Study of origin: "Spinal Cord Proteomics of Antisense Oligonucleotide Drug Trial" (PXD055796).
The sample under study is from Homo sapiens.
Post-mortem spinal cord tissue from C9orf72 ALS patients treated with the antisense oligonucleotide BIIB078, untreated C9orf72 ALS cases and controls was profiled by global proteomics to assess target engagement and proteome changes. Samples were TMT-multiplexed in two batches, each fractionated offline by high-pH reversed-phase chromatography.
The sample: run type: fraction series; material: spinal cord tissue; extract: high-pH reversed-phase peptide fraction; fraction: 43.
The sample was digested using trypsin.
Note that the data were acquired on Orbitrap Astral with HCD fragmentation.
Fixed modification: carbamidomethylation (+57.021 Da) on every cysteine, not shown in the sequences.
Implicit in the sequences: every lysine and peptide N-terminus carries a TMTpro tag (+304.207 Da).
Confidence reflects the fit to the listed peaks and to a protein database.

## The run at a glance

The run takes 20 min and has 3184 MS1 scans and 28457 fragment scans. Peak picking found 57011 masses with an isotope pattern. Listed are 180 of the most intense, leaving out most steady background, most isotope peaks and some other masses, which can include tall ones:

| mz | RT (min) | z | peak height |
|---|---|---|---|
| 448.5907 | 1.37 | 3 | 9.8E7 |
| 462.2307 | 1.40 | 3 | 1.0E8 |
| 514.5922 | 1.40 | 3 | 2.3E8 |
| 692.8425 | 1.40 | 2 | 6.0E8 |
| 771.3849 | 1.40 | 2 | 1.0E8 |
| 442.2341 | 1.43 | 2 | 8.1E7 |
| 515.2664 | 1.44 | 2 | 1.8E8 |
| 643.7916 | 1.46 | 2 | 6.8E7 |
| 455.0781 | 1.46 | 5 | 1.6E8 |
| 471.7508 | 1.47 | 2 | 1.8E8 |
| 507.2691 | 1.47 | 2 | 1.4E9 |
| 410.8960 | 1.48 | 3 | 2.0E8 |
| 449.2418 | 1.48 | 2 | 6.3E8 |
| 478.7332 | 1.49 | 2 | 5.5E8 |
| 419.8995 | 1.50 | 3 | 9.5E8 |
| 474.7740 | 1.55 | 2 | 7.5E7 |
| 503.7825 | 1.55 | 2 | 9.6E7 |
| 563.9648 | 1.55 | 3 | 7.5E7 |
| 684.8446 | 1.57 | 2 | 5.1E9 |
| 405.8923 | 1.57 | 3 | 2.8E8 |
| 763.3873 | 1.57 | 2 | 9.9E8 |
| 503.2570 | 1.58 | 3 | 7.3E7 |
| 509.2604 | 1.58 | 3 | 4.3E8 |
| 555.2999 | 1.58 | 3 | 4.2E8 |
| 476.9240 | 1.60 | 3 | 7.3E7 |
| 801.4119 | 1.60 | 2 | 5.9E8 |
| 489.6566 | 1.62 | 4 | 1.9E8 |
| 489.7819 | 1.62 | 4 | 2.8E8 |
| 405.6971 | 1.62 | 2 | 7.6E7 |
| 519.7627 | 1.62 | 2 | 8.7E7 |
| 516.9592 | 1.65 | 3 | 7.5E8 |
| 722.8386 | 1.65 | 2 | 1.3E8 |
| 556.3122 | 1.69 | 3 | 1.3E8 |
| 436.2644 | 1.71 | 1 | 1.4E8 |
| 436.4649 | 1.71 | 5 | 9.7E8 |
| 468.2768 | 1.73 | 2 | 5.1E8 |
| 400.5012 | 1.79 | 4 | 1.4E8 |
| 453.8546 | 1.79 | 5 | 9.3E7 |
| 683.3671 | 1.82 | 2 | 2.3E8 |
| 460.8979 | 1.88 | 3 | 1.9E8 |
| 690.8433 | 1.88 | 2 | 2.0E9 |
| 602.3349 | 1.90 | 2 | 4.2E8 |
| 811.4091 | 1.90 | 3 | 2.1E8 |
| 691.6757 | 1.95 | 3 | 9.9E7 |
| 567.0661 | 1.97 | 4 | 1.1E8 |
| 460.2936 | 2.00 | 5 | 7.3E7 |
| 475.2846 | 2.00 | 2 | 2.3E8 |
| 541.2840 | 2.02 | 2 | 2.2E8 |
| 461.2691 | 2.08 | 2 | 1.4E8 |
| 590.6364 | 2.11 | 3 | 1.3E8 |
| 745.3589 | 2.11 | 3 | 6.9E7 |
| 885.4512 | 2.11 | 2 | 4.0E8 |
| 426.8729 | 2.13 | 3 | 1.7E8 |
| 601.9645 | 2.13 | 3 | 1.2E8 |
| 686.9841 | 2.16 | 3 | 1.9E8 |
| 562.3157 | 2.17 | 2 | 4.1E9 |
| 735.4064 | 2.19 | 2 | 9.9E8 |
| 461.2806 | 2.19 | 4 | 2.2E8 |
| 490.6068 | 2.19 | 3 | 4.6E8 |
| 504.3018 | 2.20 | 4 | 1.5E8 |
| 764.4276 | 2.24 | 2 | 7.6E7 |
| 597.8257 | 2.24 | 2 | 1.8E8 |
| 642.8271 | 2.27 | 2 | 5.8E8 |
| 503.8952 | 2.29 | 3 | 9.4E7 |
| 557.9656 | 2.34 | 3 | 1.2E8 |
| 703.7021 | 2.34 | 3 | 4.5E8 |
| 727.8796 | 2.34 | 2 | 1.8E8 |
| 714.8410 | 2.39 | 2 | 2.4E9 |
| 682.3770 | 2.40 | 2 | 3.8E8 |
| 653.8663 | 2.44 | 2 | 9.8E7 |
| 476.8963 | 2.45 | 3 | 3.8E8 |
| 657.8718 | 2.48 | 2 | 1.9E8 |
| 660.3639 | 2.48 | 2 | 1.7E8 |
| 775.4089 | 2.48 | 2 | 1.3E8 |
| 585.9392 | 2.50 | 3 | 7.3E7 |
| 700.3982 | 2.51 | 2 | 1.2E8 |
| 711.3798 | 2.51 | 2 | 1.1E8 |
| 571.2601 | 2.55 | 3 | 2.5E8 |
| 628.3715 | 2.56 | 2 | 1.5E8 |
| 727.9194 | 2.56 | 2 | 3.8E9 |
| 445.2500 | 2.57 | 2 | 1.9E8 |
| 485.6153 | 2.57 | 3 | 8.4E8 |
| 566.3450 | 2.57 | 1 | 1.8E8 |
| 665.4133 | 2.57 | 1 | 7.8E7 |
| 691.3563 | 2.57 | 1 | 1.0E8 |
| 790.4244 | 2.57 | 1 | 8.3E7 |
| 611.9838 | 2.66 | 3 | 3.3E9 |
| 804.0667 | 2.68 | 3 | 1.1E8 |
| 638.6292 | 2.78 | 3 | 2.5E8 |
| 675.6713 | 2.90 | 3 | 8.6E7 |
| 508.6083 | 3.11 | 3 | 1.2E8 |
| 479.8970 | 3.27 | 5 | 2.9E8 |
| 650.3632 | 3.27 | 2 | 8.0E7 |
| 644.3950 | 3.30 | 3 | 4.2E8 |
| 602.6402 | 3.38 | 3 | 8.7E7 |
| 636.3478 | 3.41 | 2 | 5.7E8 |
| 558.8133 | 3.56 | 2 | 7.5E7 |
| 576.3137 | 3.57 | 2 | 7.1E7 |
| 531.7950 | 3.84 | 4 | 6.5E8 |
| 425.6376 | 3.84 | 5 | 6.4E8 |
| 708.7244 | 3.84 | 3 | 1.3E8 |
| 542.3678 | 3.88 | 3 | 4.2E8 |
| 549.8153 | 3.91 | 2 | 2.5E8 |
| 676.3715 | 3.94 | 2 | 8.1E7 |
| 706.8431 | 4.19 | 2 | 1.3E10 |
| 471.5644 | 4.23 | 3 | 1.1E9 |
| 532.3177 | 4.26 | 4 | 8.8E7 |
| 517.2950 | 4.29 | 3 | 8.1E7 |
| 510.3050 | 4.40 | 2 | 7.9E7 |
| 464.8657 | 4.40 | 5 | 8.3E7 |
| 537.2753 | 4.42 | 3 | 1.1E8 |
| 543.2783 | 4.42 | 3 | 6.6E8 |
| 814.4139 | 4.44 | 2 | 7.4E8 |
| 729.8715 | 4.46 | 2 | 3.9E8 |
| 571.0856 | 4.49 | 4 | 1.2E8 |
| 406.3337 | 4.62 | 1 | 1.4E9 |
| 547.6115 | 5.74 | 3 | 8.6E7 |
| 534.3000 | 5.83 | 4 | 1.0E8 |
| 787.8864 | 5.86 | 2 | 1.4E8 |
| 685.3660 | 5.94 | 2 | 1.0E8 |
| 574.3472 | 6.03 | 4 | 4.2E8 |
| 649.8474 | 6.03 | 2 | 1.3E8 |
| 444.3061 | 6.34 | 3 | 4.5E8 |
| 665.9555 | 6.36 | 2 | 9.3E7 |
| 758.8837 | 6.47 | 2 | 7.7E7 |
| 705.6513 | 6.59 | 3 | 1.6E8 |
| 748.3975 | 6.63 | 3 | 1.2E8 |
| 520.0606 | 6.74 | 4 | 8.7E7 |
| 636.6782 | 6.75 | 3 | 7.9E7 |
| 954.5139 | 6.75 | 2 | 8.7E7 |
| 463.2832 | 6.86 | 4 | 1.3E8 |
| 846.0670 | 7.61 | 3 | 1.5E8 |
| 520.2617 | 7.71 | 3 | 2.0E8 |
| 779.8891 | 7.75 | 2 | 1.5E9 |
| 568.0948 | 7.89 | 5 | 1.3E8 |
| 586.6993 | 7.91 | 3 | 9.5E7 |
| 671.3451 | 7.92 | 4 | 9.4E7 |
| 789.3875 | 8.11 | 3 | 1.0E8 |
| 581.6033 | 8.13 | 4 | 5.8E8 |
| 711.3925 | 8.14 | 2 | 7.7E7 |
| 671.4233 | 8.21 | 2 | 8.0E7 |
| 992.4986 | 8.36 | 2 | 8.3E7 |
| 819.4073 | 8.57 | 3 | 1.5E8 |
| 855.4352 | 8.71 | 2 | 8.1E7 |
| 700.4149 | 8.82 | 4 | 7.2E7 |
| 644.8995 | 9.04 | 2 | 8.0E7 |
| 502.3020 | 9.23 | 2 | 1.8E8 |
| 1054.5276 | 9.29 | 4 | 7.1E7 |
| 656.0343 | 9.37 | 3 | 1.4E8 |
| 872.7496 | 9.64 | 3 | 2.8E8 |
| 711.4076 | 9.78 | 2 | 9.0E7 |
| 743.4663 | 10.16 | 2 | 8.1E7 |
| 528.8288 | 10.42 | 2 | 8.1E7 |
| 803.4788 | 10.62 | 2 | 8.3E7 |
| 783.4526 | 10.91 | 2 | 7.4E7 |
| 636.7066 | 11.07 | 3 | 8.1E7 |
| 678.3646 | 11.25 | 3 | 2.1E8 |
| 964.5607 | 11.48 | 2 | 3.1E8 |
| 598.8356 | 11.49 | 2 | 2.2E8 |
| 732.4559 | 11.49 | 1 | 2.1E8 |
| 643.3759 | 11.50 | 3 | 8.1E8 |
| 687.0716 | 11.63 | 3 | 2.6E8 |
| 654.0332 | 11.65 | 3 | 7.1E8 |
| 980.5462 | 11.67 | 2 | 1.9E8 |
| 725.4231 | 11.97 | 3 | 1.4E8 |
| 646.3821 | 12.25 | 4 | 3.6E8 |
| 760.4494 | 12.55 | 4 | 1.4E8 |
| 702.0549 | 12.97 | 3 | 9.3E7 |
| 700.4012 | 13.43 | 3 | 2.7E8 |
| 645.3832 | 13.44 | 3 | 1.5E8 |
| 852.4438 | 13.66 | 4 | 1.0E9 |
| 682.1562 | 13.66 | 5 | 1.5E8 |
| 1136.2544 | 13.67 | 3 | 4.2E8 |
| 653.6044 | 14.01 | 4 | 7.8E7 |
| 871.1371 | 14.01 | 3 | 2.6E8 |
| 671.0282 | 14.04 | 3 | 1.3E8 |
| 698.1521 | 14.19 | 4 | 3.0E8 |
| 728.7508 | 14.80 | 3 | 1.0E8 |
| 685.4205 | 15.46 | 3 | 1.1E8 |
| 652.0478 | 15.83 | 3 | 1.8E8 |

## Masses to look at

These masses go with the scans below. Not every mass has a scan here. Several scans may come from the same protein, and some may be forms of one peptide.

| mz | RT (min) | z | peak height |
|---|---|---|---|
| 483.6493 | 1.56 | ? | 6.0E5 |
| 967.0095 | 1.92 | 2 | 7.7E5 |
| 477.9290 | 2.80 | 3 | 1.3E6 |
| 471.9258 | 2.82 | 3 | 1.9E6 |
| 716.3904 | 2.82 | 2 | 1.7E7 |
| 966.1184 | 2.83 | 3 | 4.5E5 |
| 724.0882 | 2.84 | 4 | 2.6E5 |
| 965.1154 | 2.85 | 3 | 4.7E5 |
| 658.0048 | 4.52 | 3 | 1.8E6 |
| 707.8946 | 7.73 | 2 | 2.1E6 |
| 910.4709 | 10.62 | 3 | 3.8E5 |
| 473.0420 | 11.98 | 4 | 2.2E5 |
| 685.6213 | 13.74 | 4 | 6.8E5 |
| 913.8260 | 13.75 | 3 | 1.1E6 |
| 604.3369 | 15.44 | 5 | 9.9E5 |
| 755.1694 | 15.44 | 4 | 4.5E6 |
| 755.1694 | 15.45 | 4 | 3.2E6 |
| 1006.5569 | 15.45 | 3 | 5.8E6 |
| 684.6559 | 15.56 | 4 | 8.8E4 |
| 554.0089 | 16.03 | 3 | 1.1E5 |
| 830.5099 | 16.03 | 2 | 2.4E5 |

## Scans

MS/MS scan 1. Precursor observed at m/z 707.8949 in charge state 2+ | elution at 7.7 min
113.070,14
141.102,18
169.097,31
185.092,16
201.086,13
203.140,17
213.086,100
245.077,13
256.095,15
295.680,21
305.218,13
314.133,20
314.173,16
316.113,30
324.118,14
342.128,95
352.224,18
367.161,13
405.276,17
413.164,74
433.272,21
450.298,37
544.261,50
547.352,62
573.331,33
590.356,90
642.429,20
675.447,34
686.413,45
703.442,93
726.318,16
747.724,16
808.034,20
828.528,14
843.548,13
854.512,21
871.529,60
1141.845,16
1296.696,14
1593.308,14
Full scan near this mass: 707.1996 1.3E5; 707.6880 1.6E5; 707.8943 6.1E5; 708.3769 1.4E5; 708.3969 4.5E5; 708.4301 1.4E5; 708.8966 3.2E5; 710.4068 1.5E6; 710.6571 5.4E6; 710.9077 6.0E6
Peak labels:
342.128 → int. PDE
703.442 → b(3)
590.356 → b(2)
413.164 → int. APDE
871.529 → b(5)
544.261 → y(5)
686.413 → b(3)-17
675.447 → a(3)
573.331 → b(2)-17
316.113 → int. DEA
854.512 → b(5)-17
433.272 → b(1)
203.140 → y(2)
405.276 → a(1)
314.173 → y(3)-18
324.118 → int. PDE-18
Matches:
1. QR[Deamidated]LPAPDEAI (0.90)

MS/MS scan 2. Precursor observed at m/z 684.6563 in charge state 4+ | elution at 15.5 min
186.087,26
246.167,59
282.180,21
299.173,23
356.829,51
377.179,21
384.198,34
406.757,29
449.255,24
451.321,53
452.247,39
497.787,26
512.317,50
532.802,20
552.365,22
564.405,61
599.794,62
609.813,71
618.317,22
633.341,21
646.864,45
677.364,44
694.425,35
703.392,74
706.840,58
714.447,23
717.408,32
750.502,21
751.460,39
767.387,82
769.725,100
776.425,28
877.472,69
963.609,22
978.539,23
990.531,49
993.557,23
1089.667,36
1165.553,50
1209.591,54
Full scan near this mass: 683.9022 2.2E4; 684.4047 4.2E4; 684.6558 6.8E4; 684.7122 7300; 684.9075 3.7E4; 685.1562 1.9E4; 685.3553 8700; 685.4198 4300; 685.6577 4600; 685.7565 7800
Peak labels:
767.387 → b(4)
703.392 → b(4)-64
564.405 → y(2)
451.321 → y(1)
452.247 → b(1)
993.557 → b(6)
750.502 → y(4)
Matches:
1. M[Oxidation]ISDLIAGGIQPLQNLSVLK isolated at M+1 (0.90)

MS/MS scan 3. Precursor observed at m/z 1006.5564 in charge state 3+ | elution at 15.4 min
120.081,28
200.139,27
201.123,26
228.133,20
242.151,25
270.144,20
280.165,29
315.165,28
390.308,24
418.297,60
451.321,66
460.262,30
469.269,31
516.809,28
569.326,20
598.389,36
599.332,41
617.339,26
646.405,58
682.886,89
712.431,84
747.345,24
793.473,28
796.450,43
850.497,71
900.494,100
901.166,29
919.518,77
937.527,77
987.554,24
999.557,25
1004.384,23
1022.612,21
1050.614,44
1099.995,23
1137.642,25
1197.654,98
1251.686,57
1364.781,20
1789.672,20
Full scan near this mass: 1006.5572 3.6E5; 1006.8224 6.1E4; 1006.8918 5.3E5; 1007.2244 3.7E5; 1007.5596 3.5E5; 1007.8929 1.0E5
Peak labels:
900.494 → y(5)
1197.654 → y(8)
712.431 → y(3)
937.527 → b(6)
919.518 → b(6)-18
850.497 → b(5)
451.321 → y(1)
418.297 → b(1)
646.405 → b(3)
1251.686 → b(9)
1050.614 → b(7)
599.332 → y(8)(2+)
598.389 → y(2)
315.165 → int. LSN
793.473 → b(4)
120.081 → imm(F)
200.139 → int. NL-28
201.123 → int. SL
1137.642 → b(8)
999.557 → y(6)
242.151 → int. LQ
1022.612 → a(7)
228.133 → int. NL
1364.781 → b(10)
Matches:
1. LLDFGSLSNLQVTQPTVGMNFK (0.99)

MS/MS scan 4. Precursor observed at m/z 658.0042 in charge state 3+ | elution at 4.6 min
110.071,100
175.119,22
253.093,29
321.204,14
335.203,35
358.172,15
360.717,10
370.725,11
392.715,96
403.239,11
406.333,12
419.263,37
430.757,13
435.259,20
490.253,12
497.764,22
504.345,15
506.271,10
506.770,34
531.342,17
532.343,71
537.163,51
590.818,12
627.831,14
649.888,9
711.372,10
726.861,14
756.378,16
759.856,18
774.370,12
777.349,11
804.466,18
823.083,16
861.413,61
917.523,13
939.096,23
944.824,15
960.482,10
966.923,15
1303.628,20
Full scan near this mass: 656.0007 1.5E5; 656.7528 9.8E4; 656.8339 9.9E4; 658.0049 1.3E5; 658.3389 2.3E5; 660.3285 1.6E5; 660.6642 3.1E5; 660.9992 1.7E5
Peak labels:
110.071 → imm(H)
392.715 → b(4)(2+)
532.343 → b(2)
861.413 → y(7)
419.263 → b(1)
335.203 → b(3)(2+)
506.770 → b(6)(2+)
253.093 → int. HD
497.764 → b(6)-18(2+)
175.119 → y(1)
1303.628 → y(11)
756.378 → y(6)-18
504.345 → a(2)
590.818 → b(8)-18(2+)
774.370 → y(6)
960.482 → y(8)
Matches:
1. NLHDLDVSDNQLER (0.99)

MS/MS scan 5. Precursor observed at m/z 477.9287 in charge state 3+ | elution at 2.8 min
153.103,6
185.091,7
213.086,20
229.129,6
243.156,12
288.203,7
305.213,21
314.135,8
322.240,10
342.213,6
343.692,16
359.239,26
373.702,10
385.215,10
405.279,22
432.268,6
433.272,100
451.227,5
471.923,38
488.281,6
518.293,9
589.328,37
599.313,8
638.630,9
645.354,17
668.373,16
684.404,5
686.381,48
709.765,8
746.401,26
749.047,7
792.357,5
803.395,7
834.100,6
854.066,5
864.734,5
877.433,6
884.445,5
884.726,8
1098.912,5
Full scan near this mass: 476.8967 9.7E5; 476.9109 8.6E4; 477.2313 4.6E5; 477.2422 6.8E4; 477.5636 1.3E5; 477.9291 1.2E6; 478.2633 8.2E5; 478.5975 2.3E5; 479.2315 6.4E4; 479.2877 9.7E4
Peak labels:
433.272 → b(1)
686.381 → y(6)
471.923 → p-18(3+)
589.328 → y(5)
359.239 → y(3)
746.401 → b(4)
405.279 → a(1)
305.213 → intact tag
213.086 → int. PD
645.354 → b(3)
343.692 → y(6)(2+)
668.373 → y(6)-18
385.215 → y(7)-18(2+)
314.135 → int. PDT
185.091 → int. PD-28
229.129 → y(2)-17
488.281 → y(4)
342.213 → y(3)-17
884.445 → y(8)-18
Matches:
1. QPDTPTELRA (0.99)

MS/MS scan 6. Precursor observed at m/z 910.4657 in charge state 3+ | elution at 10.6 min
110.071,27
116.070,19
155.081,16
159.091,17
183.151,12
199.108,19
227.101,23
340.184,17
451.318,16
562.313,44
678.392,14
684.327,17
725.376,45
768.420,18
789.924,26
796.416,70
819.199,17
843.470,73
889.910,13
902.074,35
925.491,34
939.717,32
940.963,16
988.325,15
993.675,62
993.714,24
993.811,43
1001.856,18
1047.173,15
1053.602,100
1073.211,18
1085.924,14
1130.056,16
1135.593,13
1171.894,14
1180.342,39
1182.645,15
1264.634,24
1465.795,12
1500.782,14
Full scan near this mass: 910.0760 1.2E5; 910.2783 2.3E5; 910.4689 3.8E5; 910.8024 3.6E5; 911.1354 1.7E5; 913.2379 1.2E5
Peak labels:
1053.602 → y(10)
843.470 → y(8)
796.416 → b(5)
725.376 → b(4)
562.313 → b(3)
1264.634 → b(9)
768.420 → a(5)
340.184 → int. PLE
1182.645 → y(11)
1135.593 → b(8)
Matches:
1. GAEYAPLEEGPEEPLPLGNTSVR (0.90)

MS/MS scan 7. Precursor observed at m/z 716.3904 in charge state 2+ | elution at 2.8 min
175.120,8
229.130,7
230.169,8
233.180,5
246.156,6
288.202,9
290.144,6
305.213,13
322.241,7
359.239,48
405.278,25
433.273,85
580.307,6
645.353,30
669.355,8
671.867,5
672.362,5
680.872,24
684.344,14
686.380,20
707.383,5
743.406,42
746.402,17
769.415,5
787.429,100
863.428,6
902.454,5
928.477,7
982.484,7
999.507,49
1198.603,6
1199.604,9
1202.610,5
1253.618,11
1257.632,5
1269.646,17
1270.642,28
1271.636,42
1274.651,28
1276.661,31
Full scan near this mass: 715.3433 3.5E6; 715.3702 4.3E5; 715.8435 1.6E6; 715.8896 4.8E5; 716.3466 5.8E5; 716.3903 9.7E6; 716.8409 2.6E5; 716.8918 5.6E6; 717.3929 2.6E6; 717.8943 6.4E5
The same neutral mass as scan 5, in a different charge state and at about the same time. The peaks in common include scan 5's b(1), b(3), b(4), y(3) and y(6).
Peak labels:
787.429 → y(7)
433.273 → b(1)
999.507 → y(9)
359.239 → y(3)
645.353 → b(3)
405.278 → a(1)
686.380 → y(6)
746.402 → b(4)
305.213 → intact tag
669.355 → y(6)-17
982.484 → y(9)-17
229.130 → y(2)-17
246.156 → y(2)
671.867 → b(9)(2+)
902.454 → y(8)
769.415 → y(7)-18
707.383 → p-18(2+)
Matches:
1. QPDTPTELRA (0.99)

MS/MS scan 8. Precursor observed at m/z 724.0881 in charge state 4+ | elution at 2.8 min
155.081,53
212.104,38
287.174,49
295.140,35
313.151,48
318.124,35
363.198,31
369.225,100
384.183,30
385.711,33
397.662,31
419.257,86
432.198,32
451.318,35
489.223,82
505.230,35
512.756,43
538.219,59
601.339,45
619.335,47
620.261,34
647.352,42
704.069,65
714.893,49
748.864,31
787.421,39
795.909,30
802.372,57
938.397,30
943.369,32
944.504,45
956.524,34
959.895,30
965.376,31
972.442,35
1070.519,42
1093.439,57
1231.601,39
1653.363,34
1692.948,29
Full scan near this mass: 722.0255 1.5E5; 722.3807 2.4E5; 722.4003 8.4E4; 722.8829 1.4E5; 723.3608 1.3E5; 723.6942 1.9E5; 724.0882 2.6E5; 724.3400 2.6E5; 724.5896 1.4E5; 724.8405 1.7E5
Peak labels:
419.257 → b(1)
489.223 → y(4)
538.219 → y(9)-18(2+)
1093.439 → y(9)
313.151 → int. PSQ
318.124 → y(2)-17
295.140 → int. PSQ-18
620.261 → y(5)
432.198 → y(3)
965.376 → y(8)
Matches:
1. NPGTSTTPSQPNSAGVQDTEMGPCR (0.90)

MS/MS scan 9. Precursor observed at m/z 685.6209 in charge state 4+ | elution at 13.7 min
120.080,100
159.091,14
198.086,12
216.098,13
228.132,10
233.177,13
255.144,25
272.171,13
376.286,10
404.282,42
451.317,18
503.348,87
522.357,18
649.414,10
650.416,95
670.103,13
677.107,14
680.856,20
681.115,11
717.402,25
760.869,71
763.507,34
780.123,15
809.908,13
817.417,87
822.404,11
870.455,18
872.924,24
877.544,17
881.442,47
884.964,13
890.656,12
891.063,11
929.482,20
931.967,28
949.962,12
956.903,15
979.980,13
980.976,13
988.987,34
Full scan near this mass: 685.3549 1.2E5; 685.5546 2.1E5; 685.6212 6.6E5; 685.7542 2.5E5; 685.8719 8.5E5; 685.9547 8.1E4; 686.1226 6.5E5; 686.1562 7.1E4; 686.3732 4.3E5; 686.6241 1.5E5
Peak labels:
120.080 → imm(F)
650.416 → b(3)
817.417 → y(14)(2+)
503.348 → b(2)
760.869 → y(13)(2+)
881.442 → y(15)(2+)
404.282 → b(1)
988.987 → y(17)(2+)
763.507 → b(4)
931.967 → y(16)(2+)
717.402 → y(7)
255.144 → y(2)-17
872.924 → y(15)-17(2+)
680.856 → y(12)(2+)
929.482 → y(9)
877.544 → b(5)
216.098 → int. NT
272.171 → y(2)
979.980 → y(17)-18(2+)
198.086 → int. NT-18
681.115 → p-18(4+)
376.286 → a(1)
228.132 → int. LN
Matches:
1. VVFLNTQLCQFRPDAFGGLPR (0.99)

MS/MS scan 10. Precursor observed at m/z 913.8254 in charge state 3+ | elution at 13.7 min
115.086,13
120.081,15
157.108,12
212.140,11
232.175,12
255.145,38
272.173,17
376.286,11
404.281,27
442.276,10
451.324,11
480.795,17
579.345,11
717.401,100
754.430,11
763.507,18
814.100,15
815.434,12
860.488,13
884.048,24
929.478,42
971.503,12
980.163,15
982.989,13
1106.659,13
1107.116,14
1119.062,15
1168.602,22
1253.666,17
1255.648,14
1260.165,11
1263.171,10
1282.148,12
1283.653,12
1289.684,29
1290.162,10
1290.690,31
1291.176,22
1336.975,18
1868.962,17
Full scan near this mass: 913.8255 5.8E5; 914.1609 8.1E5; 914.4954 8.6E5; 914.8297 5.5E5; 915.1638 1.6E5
The same neutral mass as scan 9, in a different charge state and at about the same time. The peaks in common include scan 9's b(1), b(4), y(2), y(7) and y(9).
Peak labels:
717.401 → y(7)
929.478 → y(9)
255.145 → y(2)-17
404.281 → b(1)
1168.602 → y(20)(2+)
763.507 → b(4)
272.173 → y(2)
1119.062 → y(19)(2+)
120.081 → imm(F)
1106.659 → b(7)
157.108 → y(1)-18
376.286 → a(1)
442.276 → y(4)
Matches:
1. VVFLNTQLCQFRPDAFGGLPR (0.90)

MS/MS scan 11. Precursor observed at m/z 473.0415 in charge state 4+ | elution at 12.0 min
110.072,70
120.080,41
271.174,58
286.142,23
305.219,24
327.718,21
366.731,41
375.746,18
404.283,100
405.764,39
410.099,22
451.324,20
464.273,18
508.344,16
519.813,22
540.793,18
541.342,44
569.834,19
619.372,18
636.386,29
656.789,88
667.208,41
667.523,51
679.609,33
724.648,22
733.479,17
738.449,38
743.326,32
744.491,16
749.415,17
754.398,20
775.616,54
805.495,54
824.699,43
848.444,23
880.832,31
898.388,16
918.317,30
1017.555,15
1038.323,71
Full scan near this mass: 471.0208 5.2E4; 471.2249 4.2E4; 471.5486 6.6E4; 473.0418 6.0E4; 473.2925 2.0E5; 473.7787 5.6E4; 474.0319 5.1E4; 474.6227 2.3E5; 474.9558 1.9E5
Peak labels:
404.283 → b(1)
110.072 → imm(H)
271.174 → b(2)(2+)
541.342 → b(2)
120.080 → imm(F)
405.764 → b(5)(2+)
738.449 → y(4)
286.142 → int. GID
519.813 → b(7)(2+)
327.718 → b(3)(2+)
451.324 → y(1)
508.344 → y(2)
Matches:
1. VHLVGIDIFT[Dehydrated]GK (0.85)

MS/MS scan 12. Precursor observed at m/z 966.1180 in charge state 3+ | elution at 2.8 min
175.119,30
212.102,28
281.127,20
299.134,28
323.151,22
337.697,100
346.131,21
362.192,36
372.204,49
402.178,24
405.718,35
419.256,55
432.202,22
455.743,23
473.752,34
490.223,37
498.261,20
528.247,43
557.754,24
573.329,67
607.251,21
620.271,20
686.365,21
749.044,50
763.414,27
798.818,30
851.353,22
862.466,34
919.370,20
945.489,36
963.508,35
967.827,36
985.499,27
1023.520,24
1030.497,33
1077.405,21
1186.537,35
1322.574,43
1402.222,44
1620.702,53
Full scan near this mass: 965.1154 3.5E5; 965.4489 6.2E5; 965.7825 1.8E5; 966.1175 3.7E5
Peak labels:
573.329 → b(3)
419.256 → b(1)
945.489 → b(7)-18
963.508 → b(7)
862.466 → b(6)
175.119 → y(1)
299.134 → int. PNS
432.202 → y(3)
281.127 → int. PNS-18
620.271 → y(5)
Matches:
1. NPGTSTTPSQPNSAGVQDTEMGPCR isolated at M+3 (0.90)

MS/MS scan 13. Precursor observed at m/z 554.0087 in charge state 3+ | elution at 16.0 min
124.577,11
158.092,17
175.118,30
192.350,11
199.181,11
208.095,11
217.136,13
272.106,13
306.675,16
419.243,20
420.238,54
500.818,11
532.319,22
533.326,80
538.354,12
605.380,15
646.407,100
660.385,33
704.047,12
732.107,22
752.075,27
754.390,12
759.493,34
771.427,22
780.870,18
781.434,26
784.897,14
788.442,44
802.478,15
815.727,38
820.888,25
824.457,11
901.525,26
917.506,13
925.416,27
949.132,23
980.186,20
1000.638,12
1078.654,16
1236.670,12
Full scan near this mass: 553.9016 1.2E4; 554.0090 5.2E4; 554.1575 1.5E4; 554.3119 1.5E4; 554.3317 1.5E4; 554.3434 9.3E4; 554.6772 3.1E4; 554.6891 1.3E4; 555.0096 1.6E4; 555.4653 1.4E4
Peak labels:
646.407 → b(3)
533.326 → b(2)
420.238 → b(1)
788.442 → y(6)
759.493 → b(4)
660.385 → y(5)
175.118 → y(1)
901.525 → y(7)
532.319 → y(4)
771.427 → y(6)-17
419.243 → y(3)
158.092 → y(1)-17
1000.638 → b(6)
Matches:
1. DLLILQQLLMR (0.99)

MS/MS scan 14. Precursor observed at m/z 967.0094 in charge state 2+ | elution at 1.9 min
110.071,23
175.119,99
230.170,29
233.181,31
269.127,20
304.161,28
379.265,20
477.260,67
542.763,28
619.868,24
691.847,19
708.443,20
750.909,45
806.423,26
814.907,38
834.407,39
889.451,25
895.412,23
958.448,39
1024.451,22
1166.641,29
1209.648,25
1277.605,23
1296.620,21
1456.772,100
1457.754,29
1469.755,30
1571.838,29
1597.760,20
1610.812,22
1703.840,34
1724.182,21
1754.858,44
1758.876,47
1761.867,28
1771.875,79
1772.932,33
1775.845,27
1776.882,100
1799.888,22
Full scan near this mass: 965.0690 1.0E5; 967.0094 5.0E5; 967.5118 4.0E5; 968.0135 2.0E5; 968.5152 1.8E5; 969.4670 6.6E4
Peak labels:
175.119 → y(1)
477.260 → b(2)
1758.876 → b(10)
750.909 → b(8)(2+)
304.161 → y(2)
806.423 → b(9)-18(2+)
895.412 → y(7)
1024.451 → y(8)
Matches:
1. GDKEEVAYEER (0.99)

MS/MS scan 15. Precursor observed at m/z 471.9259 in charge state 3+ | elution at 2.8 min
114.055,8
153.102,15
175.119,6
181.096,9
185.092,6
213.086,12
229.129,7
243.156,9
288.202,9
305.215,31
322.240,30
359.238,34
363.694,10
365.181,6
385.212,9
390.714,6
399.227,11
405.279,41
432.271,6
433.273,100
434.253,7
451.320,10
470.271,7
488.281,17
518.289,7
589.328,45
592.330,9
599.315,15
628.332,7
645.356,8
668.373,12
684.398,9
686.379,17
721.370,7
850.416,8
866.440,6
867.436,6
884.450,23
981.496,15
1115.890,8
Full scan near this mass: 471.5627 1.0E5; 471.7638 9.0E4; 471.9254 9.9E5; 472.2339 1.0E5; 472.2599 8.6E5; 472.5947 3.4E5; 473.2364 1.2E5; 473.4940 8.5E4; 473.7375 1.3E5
Against scan 5, the neutral mass is about 18.01 Da lighter. Shared peaks include that scan's b(1), b(3), y(3), y(4), y(5) and y(6).
Peak labels:
433.273 → b(1)
589.328 → y(5)
405.279 → a(1)
359.238 → y(3)
305.215 → intact tag
884.450 → y(8)
686.379 → y(6)
488.281 → y(4)
981.496 → y(9)
153.102 → int. T[Dehydrated]P-28
668.373 → y(6)-18
213.086 → int. PD
181.096 → int. T[Dehydrated]P
385.212 → y(7)(2+)
645.356 → b(3)
628.332 → b(3)-17
229.129 → y(2)-17
470.271 → y(4)-18
867.436 → y(8)-18 M+1
866.440 → y(8)-18
185.092 → int. PD-28
Matches:
1. QPDT[Dehydrated]PTELRA (0.90)

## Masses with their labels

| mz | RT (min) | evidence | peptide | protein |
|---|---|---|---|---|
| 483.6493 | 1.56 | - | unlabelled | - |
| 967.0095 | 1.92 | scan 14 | GDKEEVAYEER | HEBP1 |
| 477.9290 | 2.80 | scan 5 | QPDTPTELRA | GSTZ1 |
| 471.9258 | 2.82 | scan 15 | QPDT[Dehydrated]PTELRA | GSTZ1 |
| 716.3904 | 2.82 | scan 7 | QPDTPTELRA | GSTZ1 |
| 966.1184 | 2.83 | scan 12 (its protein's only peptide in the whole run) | NPGTSTTPSQPNSAGVQDTEMGPCR isolated at M+3 | IGFBP6 (rests on one peptide) |
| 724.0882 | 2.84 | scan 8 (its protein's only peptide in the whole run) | NPGTSTTPSQPNSAGVQDTEMGPCR | IGFBP6 (rests on one peptide) |
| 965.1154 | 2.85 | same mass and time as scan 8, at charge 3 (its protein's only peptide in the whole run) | NPGTSTTPSQPNSAGVQDTEMGPCR | IGFBP6 (rests on one peptide) |
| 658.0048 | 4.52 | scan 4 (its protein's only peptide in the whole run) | NLHDLDVSDNQLER | VASN (rests on one peptide) |
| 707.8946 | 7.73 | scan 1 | QR[Deamidated]LPAPDEAI | PYGM |
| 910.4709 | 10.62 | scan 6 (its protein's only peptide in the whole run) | GAEYAPLEEGPEEPLPLGNTSVR | SLC30A3 (rests on one peptide) |
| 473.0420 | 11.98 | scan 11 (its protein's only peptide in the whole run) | VHLVGIDIFT[Dehydrated]GK | EIF5A (or a close relative) (rests on one peptide) |
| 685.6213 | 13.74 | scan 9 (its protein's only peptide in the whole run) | VVFLNTQLCQFRPDAFGGLPR | CPN2 (rests on one peptide) |
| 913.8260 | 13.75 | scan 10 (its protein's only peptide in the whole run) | VVFLNTQLCQFRPDAFGGLPR | CPN2 (rests on one peptide) |
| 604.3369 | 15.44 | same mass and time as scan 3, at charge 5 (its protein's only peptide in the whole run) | LLDFGSLSNLQVTQPTVGMNFK | RPS17 (rests on one peptide) |
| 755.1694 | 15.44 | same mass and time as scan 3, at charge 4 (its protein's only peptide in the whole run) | LLDFGSLSNLQVTQPTVGMNFK | RPS17 (rests on one peptide) |
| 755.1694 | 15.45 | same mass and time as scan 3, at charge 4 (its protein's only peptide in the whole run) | LLDFGSLSNLQVTQPTVGMNFK | RPS17 (rests on one peptide) |
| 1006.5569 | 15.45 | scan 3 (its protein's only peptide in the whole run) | LLDFGSLSNLQVTQPTVGMNFK | RPS17 (rests on one peptide) |
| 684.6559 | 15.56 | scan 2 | M[Oxidation]ISDLIAGGIQPLQNLSVLK isolated at M+1 | GSTZ1 |
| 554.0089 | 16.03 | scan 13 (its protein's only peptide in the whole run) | DLLILQQLLMR | NUP160 (rests on one peptide) |
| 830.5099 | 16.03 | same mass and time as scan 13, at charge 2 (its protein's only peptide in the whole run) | DLLILQQLLMR | NUP160 (rests on one peptide) |

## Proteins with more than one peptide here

- Scans 2, 5, 7 and 15: 2 peptides of Maleylacetoacetate isomerase (GSTZ1, O43708). These scans cover residues 101-120 and 207-216 of its 216 residues.